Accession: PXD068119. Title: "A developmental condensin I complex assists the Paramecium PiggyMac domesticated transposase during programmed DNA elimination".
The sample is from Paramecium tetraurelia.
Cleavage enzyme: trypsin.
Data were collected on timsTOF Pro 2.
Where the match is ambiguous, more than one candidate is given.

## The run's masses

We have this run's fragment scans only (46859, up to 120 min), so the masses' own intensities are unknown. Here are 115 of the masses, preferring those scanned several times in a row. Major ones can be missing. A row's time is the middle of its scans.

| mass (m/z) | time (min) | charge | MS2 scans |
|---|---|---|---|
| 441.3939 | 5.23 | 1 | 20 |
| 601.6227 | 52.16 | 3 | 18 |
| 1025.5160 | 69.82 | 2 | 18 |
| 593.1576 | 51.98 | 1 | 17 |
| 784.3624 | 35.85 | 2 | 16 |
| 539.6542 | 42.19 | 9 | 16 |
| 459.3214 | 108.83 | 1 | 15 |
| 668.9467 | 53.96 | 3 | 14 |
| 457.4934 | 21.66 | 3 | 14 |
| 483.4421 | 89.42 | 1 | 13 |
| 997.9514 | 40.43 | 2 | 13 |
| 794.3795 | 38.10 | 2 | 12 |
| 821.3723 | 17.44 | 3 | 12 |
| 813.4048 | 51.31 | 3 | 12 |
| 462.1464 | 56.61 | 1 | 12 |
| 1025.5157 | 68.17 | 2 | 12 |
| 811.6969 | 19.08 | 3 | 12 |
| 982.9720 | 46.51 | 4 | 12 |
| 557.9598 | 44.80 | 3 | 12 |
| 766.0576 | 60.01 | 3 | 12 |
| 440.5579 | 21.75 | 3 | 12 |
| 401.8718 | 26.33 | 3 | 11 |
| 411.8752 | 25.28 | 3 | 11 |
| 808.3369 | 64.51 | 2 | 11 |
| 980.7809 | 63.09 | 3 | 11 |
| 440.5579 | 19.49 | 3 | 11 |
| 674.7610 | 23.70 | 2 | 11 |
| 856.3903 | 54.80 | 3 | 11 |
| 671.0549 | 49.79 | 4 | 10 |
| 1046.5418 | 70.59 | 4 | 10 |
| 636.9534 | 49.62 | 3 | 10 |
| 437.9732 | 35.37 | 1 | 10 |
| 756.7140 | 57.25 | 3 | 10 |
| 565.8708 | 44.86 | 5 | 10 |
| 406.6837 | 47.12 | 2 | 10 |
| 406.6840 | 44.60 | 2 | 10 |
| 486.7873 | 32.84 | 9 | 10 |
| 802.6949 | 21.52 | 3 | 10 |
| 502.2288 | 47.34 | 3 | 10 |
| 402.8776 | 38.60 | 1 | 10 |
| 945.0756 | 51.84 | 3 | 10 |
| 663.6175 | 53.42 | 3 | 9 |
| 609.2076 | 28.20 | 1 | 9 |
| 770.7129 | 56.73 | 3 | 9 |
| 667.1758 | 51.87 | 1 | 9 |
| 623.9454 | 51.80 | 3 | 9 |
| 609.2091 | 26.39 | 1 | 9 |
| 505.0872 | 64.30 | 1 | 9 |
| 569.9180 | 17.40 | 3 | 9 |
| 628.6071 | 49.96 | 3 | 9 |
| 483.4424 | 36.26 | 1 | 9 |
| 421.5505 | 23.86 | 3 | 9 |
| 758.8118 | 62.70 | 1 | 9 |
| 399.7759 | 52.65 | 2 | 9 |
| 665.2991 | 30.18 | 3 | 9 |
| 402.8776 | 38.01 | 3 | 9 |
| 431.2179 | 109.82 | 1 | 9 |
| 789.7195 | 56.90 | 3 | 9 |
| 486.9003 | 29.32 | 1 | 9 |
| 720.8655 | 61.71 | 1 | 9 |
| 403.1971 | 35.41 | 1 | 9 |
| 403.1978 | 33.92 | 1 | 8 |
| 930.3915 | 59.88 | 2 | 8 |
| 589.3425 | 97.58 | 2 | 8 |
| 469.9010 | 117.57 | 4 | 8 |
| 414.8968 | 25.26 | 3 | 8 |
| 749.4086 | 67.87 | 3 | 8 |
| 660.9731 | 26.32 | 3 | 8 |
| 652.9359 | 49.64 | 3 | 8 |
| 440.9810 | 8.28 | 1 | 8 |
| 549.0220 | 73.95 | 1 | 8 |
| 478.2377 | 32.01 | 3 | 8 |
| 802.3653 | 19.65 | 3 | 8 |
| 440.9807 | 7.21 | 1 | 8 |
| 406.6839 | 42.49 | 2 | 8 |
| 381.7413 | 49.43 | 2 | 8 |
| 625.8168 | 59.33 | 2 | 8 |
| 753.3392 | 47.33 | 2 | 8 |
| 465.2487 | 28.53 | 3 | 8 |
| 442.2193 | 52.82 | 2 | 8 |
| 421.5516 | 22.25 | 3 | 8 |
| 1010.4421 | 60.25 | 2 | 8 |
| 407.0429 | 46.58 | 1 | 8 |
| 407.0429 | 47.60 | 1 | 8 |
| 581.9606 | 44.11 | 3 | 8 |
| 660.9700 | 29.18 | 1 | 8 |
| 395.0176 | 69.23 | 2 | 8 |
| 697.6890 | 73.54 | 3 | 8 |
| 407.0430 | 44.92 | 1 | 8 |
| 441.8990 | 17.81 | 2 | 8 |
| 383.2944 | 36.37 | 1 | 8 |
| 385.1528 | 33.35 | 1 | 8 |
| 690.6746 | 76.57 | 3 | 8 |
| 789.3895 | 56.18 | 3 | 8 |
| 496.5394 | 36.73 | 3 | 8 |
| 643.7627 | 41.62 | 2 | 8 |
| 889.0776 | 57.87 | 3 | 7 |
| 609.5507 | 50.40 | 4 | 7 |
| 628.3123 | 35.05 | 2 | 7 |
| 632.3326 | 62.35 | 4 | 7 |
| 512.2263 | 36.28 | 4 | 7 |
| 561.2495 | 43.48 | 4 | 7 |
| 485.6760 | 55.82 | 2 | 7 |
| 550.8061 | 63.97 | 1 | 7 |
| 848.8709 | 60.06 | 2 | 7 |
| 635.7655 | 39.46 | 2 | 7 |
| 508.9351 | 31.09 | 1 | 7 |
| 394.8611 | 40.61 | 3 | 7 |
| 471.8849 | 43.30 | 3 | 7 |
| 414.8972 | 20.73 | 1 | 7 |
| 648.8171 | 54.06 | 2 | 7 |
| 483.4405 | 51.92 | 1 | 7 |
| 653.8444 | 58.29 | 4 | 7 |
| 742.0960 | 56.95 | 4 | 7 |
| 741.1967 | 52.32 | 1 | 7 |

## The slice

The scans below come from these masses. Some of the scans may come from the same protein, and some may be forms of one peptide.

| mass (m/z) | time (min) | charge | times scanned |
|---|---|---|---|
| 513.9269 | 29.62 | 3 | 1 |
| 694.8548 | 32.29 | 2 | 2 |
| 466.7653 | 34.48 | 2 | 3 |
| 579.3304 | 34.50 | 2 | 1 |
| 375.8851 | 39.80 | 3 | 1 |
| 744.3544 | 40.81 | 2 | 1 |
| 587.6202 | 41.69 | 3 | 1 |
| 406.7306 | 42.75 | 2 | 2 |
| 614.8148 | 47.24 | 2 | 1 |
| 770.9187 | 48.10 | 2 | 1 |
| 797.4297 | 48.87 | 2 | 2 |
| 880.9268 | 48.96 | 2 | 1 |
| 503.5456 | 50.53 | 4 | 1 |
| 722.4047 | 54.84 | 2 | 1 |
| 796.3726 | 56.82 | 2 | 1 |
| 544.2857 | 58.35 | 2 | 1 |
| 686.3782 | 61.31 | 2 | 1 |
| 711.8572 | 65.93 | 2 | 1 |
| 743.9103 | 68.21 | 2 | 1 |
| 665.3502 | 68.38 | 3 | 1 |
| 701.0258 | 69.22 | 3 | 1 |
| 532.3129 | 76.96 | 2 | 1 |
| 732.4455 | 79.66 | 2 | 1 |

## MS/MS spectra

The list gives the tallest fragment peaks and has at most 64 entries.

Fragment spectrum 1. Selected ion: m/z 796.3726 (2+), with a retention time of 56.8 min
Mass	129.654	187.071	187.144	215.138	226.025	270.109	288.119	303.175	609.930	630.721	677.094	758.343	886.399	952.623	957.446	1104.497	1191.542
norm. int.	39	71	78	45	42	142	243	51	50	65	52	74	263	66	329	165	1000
Annotation:
- 303.18: y2
- 758.34: y5
- 886.40: y6
- 957.45: y7
- 1104.50: y8
- 1191.54: y9
- 187.07: b2
- 288.12: b3
- 270.11: b3-H2O
- 187.14: int(TI-CO)
- 215.14: int(TI)
Candidates, best first: {"GETISFAQYYEQR": 0.99}
Protein: PAZ and PIWI domain protein (GSPATT00021895001, A0E0B0)

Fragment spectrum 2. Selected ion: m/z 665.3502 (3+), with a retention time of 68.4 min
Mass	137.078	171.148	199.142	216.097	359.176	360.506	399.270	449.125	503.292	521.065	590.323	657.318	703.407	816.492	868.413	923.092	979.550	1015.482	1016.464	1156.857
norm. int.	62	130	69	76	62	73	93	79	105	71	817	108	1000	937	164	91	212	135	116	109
Annotation:
- 503.29: y4
- 590.32: y5
- 703.41: y6
- 816.49: y7
- 979.55: y8
- 199.14: b2
- 657.32: b6
- 868.41: b8
- 1015.48: b9
- 171.15: a2
- 216.10: int(QS)
Candidates, best first: {"VVEQSNPNFYLISQVTR": 0.99}
Protein: PAZ and PIWI domain protein (GSPATT00021895001, A0E0B0)

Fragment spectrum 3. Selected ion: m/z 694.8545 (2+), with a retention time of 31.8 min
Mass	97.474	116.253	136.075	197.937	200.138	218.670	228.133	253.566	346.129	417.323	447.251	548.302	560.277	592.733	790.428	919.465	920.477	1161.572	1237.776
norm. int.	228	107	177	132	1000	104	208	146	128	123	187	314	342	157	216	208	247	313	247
Annotation:
- 447.25: y4
- 548.30: y5
- 790.43: y7
- 919.47: y8
- 1161.57: y10
- 228.13: b2
- 200.14: a2
Candidates, best first: {"NLNQEELTSNVK": 0.90}
Protein: 60S ribosomal protein L13 (GSPATT00005335001, A0BPW8)

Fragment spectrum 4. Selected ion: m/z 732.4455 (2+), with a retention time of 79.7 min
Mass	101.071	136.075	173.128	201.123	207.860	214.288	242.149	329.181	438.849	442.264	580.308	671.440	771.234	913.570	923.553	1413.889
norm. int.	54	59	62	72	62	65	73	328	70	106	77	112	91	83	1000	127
Annotation:
- 923.55: y9
- 201.12: b2
- 329.18: b3
- 442.26: b4
- 173.13: a2
- 242.15: int(LQ)
- 101.07: immonium Q
Candidates, best first: {"SLQIVPAPAVDLLK": 0.90}
Protein: Protein kinase domain-containing protein (GSPATT00037784001, A0CEX8)

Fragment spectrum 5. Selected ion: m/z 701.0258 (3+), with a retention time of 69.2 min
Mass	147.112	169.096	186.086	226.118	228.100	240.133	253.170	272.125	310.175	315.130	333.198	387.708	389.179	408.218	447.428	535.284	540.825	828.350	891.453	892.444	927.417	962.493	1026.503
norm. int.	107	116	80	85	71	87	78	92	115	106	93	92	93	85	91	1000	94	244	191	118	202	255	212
Annotation:
- 147.11: y1
- 310.18: y2
- 535.28: y4
- 891.45: y7
- 962.49: y8
- 272.13: b3
- 828.35: b9
- 927.42: b10
- 186.09: int(GQ)
- 226.12: int(PQ)
- 315.13: int(ANE)
- 389.18: int(PQY)
Candidates, best first: {"DGVGDGQQAVVLANELPQYK": 0.90}
Protein: PAZ and PIWI domain protein (GSPATT00021895001, A0E0B0)

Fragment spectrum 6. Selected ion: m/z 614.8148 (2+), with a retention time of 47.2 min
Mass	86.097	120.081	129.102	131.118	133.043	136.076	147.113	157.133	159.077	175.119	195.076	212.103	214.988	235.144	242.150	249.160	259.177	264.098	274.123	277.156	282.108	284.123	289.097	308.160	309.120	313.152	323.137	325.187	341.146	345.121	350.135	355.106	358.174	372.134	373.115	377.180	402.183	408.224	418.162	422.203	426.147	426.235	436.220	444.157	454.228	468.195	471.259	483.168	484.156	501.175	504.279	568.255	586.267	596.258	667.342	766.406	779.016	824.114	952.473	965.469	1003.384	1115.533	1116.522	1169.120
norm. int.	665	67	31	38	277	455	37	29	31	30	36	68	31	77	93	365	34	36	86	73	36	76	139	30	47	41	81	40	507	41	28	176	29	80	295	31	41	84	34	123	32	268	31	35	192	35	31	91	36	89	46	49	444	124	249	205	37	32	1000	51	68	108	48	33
Annotation:
- 175.12: y1
- 504.28: y4
- 667.34: y5
- 766.41: y6
- 952.47: y8
- 1115.53: y9
- 277.16: b2
- 249.16: a2
- 350.14: int(YGE)
- 86.10: immonium L/I
- 136.08: immonium Y
Candidates, best first: {"LYGEVYEISR": 0.99}
Protein: Phosducin domain-containing protein (GSPATT00027250001, A0EHY2)

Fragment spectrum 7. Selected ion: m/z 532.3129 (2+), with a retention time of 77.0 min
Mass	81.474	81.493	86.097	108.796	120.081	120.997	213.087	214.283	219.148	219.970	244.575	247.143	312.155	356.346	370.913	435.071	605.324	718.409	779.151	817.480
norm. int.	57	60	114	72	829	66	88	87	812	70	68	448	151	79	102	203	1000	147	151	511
Annotation:
- 605.32: y5
- 718.41: y6
- 817.48: y7
- 247.14: b2
- 219.15: a2
- 213.09: int(PD)
- 312.16: int(PDV)
- 86.10: immonium L/I
- 120.08: immonium F
Candidates, best first: {"FVVIPDVFK": 0.75}
Protein: Uncharacterized protein (GSPATT00038936001, A0CT01), if the peptide is right

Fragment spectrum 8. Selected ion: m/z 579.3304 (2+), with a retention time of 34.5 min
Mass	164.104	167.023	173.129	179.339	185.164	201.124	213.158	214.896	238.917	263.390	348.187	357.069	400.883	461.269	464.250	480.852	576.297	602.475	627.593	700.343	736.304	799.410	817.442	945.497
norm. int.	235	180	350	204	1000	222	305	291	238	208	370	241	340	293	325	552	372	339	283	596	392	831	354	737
Annotation:
- 348.19: y3
- 461.27: y4
- 576.30: y5
- 817.44: y7
- 945.50: y8
- 213.16: b2
- 464.25: y8-H2O²⁺
- 185.16: a2
- 173.13: int(IS-CO)
- 201.12: int(IS)
Candidates, best first: {"LVQQIDISNK": 0.99}
Protein: HTH psq-type domain-containing protein (GSPATT00012718001, A0D2E4)

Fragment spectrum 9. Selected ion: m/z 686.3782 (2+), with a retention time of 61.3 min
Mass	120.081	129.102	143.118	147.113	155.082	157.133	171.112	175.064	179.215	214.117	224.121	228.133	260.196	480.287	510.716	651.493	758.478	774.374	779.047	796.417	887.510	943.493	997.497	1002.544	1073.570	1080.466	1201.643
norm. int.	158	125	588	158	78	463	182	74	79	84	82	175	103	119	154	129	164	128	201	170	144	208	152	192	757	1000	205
Annotation:
- 147.11: y1
- 260.20: y2
- 758.48: y7
- 887.51: y8
- 1002.54: y9
- 1073.57: y10
- 1201.64: y12
- 171.11: b2
- 228.13: b3
- 129.10: y1-H2O
- 143.12: a2
Candidates, best first: {"GIGAADEGIQSILK": 0.99}
Protein: Proteasome subunit alpha type (GSPATT00035566001, A0C6M0)

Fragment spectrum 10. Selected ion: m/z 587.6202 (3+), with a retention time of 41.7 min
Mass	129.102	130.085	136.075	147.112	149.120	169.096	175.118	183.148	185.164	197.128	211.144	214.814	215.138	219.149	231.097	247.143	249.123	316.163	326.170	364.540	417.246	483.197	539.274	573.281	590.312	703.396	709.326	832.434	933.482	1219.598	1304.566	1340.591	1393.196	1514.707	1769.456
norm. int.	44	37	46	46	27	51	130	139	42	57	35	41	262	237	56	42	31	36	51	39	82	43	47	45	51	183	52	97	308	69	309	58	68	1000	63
Annotation:
- 175.12: y1
- 417.25: y3
- 1304.57: y10
- 709.33: y11²⁺
- 1514.71: y12
- 247.14: b2
- 219.15: a2
- 183.15: int(PI-CO)
- 211.14: int(PI)
Candidates, best first: {"VFPIEQDRDEDLER": 0.90}
Protein: PAZ and PIWI domain protein (GSPATT00021895001, A0E0B0)

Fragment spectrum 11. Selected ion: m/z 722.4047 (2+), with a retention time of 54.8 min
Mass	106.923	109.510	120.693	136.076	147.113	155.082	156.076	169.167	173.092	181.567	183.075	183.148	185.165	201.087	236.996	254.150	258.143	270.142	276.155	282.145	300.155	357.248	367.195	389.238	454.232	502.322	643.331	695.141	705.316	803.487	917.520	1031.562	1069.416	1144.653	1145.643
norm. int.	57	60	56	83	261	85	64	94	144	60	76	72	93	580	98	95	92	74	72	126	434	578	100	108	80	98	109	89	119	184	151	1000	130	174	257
Annotation:
- 147.11: y1
- 276.16: y2
- 389.24: y3
- 502.32: y4
- 803.49: y7
- 917.52: y8
- 1031.56: y9
- 1144.65: y10
- 201.09: b2
- 300.16: b3
- 258.14: y2-H2O
- 183.08: b2-H2O
- 282.15: b3-H2O
- 173.09: a2
Candidates, best first: {"EAVLNNSTLILEK": 0.99}
Protein: Uncharacterized protein (GSPATT00032418001, A0BUG9)

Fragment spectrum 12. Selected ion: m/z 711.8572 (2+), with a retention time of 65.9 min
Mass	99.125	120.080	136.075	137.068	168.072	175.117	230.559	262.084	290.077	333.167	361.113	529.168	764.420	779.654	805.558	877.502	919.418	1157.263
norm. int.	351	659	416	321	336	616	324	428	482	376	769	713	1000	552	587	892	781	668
Annotation:
- 175.12: y1
- 764.42: y6
- 877.50: y7
- 290.08: b2
- 361.11: b3
- 919.42: b8
- 529.17: b5-NH3
- 262.08: a2
- 120.08: immonium F
Candidates, best first: {"C[Carbamidomethyl]EANALFIDTLR": 0.99}
Protein: Trichocyst matrix protein (GSPATT00016817001, A0DHB3)

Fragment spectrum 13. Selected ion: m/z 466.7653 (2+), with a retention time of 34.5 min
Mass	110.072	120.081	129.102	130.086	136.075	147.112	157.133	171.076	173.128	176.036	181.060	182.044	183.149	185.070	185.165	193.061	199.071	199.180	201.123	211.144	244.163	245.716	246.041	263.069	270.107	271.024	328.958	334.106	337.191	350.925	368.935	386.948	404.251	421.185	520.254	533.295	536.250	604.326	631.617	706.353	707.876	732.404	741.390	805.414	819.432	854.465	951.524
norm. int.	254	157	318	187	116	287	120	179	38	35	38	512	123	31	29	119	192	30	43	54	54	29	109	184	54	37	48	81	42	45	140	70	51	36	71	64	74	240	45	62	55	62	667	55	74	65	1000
Annotation:
- 147.11: y1
- 421.19: y3
- 520.25: y4
- 732.40: y6
- 819.43: y7
- 201.12: b2
- 129.10: y1-H2O
- 130.09: y1-NH3
- 173.13: a2
Candidates, best first: {"ISLVVC[Carbamidomethyl]NK": 0.90}
Protein: PAZ and PIWI domain protein (GSPATT00021895001, A0E0B0)
Probably mixed in: DM[Oxidation]ALPLHAETGVK, charge 3, m/z 466.57; its peaks: b2 263.07, b3 334.11, y4 404.25, y5 533.30, y6 604.33, y7 741.39, y8 854.47, y9 951.52

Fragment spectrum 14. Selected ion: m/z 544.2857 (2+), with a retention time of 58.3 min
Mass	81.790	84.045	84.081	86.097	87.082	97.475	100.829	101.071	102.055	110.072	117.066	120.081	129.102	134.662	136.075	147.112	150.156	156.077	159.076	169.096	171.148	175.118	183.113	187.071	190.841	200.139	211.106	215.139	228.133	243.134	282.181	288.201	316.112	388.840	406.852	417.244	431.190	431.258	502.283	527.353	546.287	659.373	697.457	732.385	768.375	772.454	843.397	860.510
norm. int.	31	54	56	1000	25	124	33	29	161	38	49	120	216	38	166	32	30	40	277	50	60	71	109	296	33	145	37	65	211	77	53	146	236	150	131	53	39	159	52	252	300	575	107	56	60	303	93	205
Annotation:
- 175.12: y1
- 288.20: y2
- 417.24: y3
- 546.29: y4
- 659.37: y5
- 772.45: y6
- 187.07: b2
- 316.11: b3
- 159.08: a2
- 215.14: int(EL-CO)
- 243.13: int(EL)
- 84.05: immonium E-H2O
- 86.10: immonium L/I
- 102.06: immonium E
Candidates, best first: {"DAELLEEIR": 0.99}
Protein: Uncharacterized protein (GSPATT00005850001, A0BZN1)

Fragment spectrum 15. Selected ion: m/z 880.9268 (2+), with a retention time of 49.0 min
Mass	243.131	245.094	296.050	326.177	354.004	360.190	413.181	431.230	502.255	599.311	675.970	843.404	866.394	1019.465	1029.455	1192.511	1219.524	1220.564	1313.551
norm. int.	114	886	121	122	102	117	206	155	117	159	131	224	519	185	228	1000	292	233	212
Annotation:
- 866.39: y9
- 1029.46: y10
- 1192.51: y11
- 243.13: b2
Candidates, best first: {"EIINVYYGTTSGNSSR": 0.90}
Protein: NADPH--hemoprotein reductase (GSPATT00035277001, A0C5T1)

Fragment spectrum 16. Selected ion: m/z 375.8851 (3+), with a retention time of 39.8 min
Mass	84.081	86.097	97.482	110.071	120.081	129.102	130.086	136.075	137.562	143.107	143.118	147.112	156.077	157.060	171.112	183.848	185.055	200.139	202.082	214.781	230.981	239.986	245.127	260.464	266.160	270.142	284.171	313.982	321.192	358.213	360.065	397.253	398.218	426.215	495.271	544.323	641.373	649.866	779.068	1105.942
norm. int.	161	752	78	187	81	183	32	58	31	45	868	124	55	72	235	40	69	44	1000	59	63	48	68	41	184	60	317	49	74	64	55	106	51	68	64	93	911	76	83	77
Annotation:
- 147.11: y1
- 284.17: y2
- 397.25: y3
- 544.32: y4
- 641.37: y5
- 321.19: y5²⁺
- 171.11: b2
- 129.10: y1-H2O
- 130.09: y1-NH3
- 266.16: y2-H2O
- 143.12: a2
- 202.08: int(SN)
- 245.13: int(PF)
- 358.21: int(IPF)
- 398.22: int(FIH)
- 495.27: int(PFIH)
- 84.08: immonium K-NH3
- 86.10: immonium L/I
- 110.07: immonium H
- 120.08: immonium F
Candidates, best first: {"AVSNIPFIHK": 0.99}
Protein: Phosducin domain-containing protein (GSPATT00027250001, A0EHY2)

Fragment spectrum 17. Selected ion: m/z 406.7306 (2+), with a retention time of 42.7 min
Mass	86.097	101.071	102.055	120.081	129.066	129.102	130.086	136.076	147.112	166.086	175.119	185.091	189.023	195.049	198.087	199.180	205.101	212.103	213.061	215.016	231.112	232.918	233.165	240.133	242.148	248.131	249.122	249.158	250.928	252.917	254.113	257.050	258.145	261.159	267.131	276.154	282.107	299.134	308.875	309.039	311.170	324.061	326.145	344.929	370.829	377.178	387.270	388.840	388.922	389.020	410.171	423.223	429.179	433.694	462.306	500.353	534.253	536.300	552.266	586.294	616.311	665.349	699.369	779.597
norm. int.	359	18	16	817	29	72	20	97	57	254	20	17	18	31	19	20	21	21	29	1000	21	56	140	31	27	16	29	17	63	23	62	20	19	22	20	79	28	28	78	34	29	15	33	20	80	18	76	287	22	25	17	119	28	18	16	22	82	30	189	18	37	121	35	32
Annotation: no ion series assigned
Candidates, best first: unassigned

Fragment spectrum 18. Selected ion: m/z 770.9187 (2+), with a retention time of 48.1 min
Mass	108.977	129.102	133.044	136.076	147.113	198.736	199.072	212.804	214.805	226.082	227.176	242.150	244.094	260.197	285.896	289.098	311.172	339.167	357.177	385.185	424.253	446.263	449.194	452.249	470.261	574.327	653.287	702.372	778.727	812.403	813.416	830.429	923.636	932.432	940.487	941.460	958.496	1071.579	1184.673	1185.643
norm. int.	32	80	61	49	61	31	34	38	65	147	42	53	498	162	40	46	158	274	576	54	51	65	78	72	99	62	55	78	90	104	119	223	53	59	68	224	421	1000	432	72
Annotation:
- 147.11: y1
- 260.20: y2
- 446.26: y4
- 574.33: y5
- 702.37: y6
- 830.43: y7
- 958.50: y8
- 1071.58: y9
- 1184.67: y10
- 244.09: b2
- 357.18: b3
- 470.26: b4
- 129.10: y1-H2O
- 813.42: y7-NH3
- 940.49: y8-H2O
- 941.46: y8-NH3
- 226.08: b2-H2O
- 339.17: b3-H2O
- 452.25: b4-H2O
- 227.18: int(LL)
- 242.15: int(LQ)
- 385.19: int(QQQ)
Candidates, best first: {"ENLLLQQQQADLK": 0.99}
Protein: Chromosome undetermined scaffold_1, whole genome shotgun sequence (GSPATT00000536001, Q6BGJ9)

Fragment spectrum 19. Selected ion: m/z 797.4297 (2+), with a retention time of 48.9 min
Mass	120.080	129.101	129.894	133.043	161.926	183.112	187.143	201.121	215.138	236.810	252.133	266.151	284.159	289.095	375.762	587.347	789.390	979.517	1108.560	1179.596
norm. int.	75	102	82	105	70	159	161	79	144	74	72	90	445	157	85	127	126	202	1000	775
Annotation:
- 587.35: y5
- 979.52: y8
- 1108.56: y9
- 1179.60: y10
- 201.12: b2
- 129.10: y1-H2O
- 183.11: b2-H2O
- 284.16: b3-H2O
- 187.14: int(TL-CO)
- 215.14: int(TL)
Candidates, best first: {"VTTLAETYQQAIQK": 0.90}
Protein: Phosducin domain-containing protein (GSPATT00027250001, A0EHY2)

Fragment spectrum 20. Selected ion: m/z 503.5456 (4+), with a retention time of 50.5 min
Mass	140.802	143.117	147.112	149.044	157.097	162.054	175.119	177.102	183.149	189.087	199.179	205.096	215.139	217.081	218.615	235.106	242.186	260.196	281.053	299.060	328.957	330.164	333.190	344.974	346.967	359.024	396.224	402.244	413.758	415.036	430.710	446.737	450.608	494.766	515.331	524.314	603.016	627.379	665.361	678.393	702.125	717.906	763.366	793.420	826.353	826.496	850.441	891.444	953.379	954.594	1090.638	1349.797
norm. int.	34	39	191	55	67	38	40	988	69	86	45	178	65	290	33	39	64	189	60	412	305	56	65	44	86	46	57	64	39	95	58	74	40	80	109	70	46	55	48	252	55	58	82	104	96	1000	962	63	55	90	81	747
Annotation:
- 147.11: y1
- 260.20: y2
- 826.50: y7
- 413.76: y7²⁺
- 954.59: y8
- 1349.80: y12
- 450.61: y12³⁺
- 205.10: b2
- 242.19: y2-H2O
- 177.10: a2
- 189.09: int(SE-CO)
- 217.08: int(SE)
- 235.11: int(FS)
- 330.16: int(SEI)
- 396.22: int(PLGQ)
- 524.31: int(PLGQK)
Candidates, best first: {"GFSEIKPLGQKPENLIIK": 0.90}
Protein: RanBD1 domain-containing protein (GSPATT00013107001, A0D3K2)
Probably mixed in: GVGDYINLR, charge 2, m/z 503.77; its peaks: b2 157.10, y1 175.12, y3 402.24, y4 515.33, y5 678.39, y6 793.42, y7 850.44

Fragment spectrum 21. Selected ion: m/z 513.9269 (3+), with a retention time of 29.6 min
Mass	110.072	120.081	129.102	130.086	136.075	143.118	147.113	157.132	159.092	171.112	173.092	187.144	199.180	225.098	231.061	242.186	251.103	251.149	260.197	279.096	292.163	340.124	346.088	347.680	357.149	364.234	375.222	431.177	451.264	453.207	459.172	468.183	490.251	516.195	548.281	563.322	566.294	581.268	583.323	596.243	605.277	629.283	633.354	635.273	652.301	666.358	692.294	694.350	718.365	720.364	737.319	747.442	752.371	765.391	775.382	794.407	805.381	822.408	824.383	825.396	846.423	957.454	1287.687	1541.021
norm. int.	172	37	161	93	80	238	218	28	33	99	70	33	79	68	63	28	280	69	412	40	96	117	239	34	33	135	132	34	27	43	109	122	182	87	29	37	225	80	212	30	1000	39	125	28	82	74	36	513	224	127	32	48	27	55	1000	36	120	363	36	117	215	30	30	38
Annotation:
- 147.11: y1
- 260.20: y2
- 375.22: y3
- 490.25: y4
- 605.28: y5
- 718.37: y6
- 775.38: y7
- 846.42: y8
- 364.23: b3
- 451.26: b4
- 566.29: b5
- 694.35: b6
- 347.68: b6²⁺
- 765.39: b7
- 822.41: b8
- 129.10: y1-H2O
- 130.09: y1-NH3
- 242.19: y2-H2O
- 957.45: y9-NH3
- 548.28: b5-H2O
- 805.38: b8-NH3
- 199.18: a2
- 666.36: a6
- 143.12: int(GL-CO)
- 171.11: int(GL)
- 225.10: int(HS)
- 231.06: int(DD)
- 251.15: int(IH)
- 340.12: int(HSD)
- 346.09: int(DDD)
- 453.21: int(IHSD)
- 459.17: int(LDDD)
- 468.18: int(HSDQ)
- 110.07: immonium H
Candidates, best first: {"IIHSDQAGLDDDIK": 0.99}
Protein: PAZ and PIWI domain protein (GSPATT00021895001, A0E0B0)

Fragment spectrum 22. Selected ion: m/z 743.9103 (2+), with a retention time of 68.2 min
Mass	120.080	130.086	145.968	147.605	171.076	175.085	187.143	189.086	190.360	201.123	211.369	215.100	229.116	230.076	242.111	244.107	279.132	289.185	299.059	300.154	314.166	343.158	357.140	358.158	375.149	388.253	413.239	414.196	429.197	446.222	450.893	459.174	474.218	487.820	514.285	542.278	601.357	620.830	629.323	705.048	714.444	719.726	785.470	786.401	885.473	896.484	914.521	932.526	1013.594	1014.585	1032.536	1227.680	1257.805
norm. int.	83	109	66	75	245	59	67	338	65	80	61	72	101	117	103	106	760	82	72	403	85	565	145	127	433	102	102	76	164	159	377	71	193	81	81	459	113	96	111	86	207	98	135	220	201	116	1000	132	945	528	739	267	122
Annotation:
- 289.19: y3
- 388.25: y4
- 601.36: y6
- 714.44: y7
- 914.52: y9
- 1013.59: y10
- 1227.68: y12
- 189.09: b2
- 375.15: b4
- 474.22: b5
- 130.09: y1-NH3
- 201.12: y2-NH3
- 171.08: b2-H2O
- 242.11: b3-H2O
- 357.14: b4-H2O
- 446.22: a5
- 300.15: int(VEA)
- 413.24: int(VEAL)
Candidates, best first: {"STADVVEALNVVAAK": 0.99}
Protein: Chromosome undetermined scaffold_1, whole genome shotgun sequence (GSPATT00000536001, Q6BGJ9)

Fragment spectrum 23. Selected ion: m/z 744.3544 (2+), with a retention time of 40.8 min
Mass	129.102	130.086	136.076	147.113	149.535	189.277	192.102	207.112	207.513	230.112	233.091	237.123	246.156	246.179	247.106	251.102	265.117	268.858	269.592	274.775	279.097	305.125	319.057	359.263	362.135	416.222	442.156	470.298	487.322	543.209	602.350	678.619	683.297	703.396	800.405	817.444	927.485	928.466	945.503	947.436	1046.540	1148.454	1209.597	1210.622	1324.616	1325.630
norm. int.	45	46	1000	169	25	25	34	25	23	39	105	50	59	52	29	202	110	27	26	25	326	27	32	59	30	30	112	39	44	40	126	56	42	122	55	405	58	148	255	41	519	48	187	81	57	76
Annotation:
- 147.11: y1
- 246.18: y2
- 359.26: y3
- 487.32: y4
- 602.35: y5
- 703.40: y6
- 817.44: y7
- 945.50: y8
- 1046.54: y9
- 1209.60: y10
- 1324.62: y11
- 279.10: b2
- 442.16: b3
- 543.21: b4
- 129.10: y1-H2O
- 130.09: y1-NH3
- 470.30: y4-NH3
- 800.41: y7-NH3
- 927.49: y8-H2O
- 928.47: y8-NH3
- 251.10: a2
- 230.11: int(TQ)
- 237.12: int(YT-CO)
- 247.11: int(YT-H2O)
- 265.12: int(YT)
- 136.08: immonium Y
- 1325.63: y11+i
Candidates, best first: {"YDYTQNTDQLVK": 0.99}
Protein: RanBD1 domain-containing protein (GSPATT00013107001, A0D3K2)

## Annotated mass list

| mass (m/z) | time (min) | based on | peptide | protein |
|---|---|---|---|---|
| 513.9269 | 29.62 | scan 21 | IIHSDQAGLDDDIK | PAZ and PIWI domain protein (A0E0B0) |
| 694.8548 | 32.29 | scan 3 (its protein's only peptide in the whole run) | NLNQEELTSNVK | 60S ribosomal protein L13 (A0BPW8) (rests on one peptide) |
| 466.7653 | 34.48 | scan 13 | ISLVVC[Carbamidomethyl]NK | PAZ and PIWI domain protein (A0E0B0) |
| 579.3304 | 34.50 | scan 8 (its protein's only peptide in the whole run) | LVQQIDISNK | HTH psq-type domain-containing protein (A0D2E4) (rests on one peptide) |
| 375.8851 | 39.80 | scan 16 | AVSNIPFIHK | Phosducin domain-containing protein (A0EHY2) |
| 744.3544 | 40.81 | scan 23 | YDYTQNTDQLVK | RanBD1 domain-containing protein (A0D3K2) |
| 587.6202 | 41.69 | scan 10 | VFPIEQDRDEDLER | PAZ and PIWI domain protein (A0E0B0) |
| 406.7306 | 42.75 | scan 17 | not assigned | - |
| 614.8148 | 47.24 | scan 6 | LYGEVYEISR | Phosducin domain-containing protein (A0EHY2) |
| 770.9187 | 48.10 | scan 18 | ENLLLQQQQADLK | Chromosome undetermined scaffold_1, whole genome shotgun sequence (Q6BGJ9) |
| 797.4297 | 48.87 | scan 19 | VTTLAETYQQAIQK | Phosducin domain-containing protein (A0EHY2) |
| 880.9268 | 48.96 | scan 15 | EIINVYYGTTSGNSSR | NADPH--hemoprotein reductase (A0C5T1) |
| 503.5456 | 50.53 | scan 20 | GFSEIKPLGQKPENLIIK | RanBD1 domain-containing protein (A0D3K2) |
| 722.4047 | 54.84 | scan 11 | EAVLNNSTLILEK | Uncharacterized protein (A0BUG9) |
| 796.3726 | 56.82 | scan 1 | GETISFAQYYEQR | PAZ and PIWI domain protein (A0E0B0) |
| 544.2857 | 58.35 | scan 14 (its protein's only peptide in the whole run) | DAELLEEIR | Uncharacterized protein (A0BZN1) (rests on one peptide) |
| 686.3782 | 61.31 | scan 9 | GIGAADEGIQSILK | Proteasome subunit alpha type (A0C6M0) |
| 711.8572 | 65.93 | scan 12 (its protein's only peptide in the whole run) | C[Carbamidomethyl]EANALFIDTLR | Trichocyst matrix protein (A0DHB3) (rests on one peptide) |
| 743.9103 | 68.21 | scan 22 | STADVVEALNVVAAK | Chromosome undetermined scaffold_1, whole genome shotgun sequence (Q6BGJ9) |
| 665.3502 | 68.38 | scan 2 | VVEQSNPNFYLISQVTR | PAZ and PIWI domain protein (A0E0B0) |
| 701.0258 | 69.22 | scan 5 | DGVGDGQQAVVLANELPQYK | PAZ and PIWI domain protein (A0E0B0) |
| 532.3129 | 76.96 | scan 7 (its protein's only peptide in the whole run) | FVVIPDVFK (uncertain) | Uncharacterized protein (A0CT01), if the peptide is right (rests on one peptide) |
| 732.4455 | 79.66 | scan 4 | SLQIVPAPAVDLLK | Protein kinase domain-containing protein (A0CEX8) |

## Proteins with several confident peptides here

- Scans 1, 2, 5, 10, 13 and 21: 6 peptides of PAZ and PIWI domain protein (GSPATT00021895001, A0E0B0). These scans cover residues 229-241, 424-437, 602-621, 634-641, 669-685 and 696-709 of its 769 residues.
- Scans 6, 16 and 19: 3 peptides of Phosducin domain-containing protein (GSPATT00027250001, A0EHY2). These scans cover residues 25-38, 75-84 and 159-168 of its 235 residues.
- Scans 18 and 22: 2 peptides of Chromosome undetermined scaffold_1, whole genome shotgun sequence (GSPATT00000536001, Q6BGJ9). These scans cover residues 71-83 and 164-178 of its 355 residues.
- Scans 20 and 23: 2 peptides of RanBD1 domain-containing protein (GSPATT00013107001, A0D3K2). These scans cover residues 143-154 and 204-221 of its 271 residues.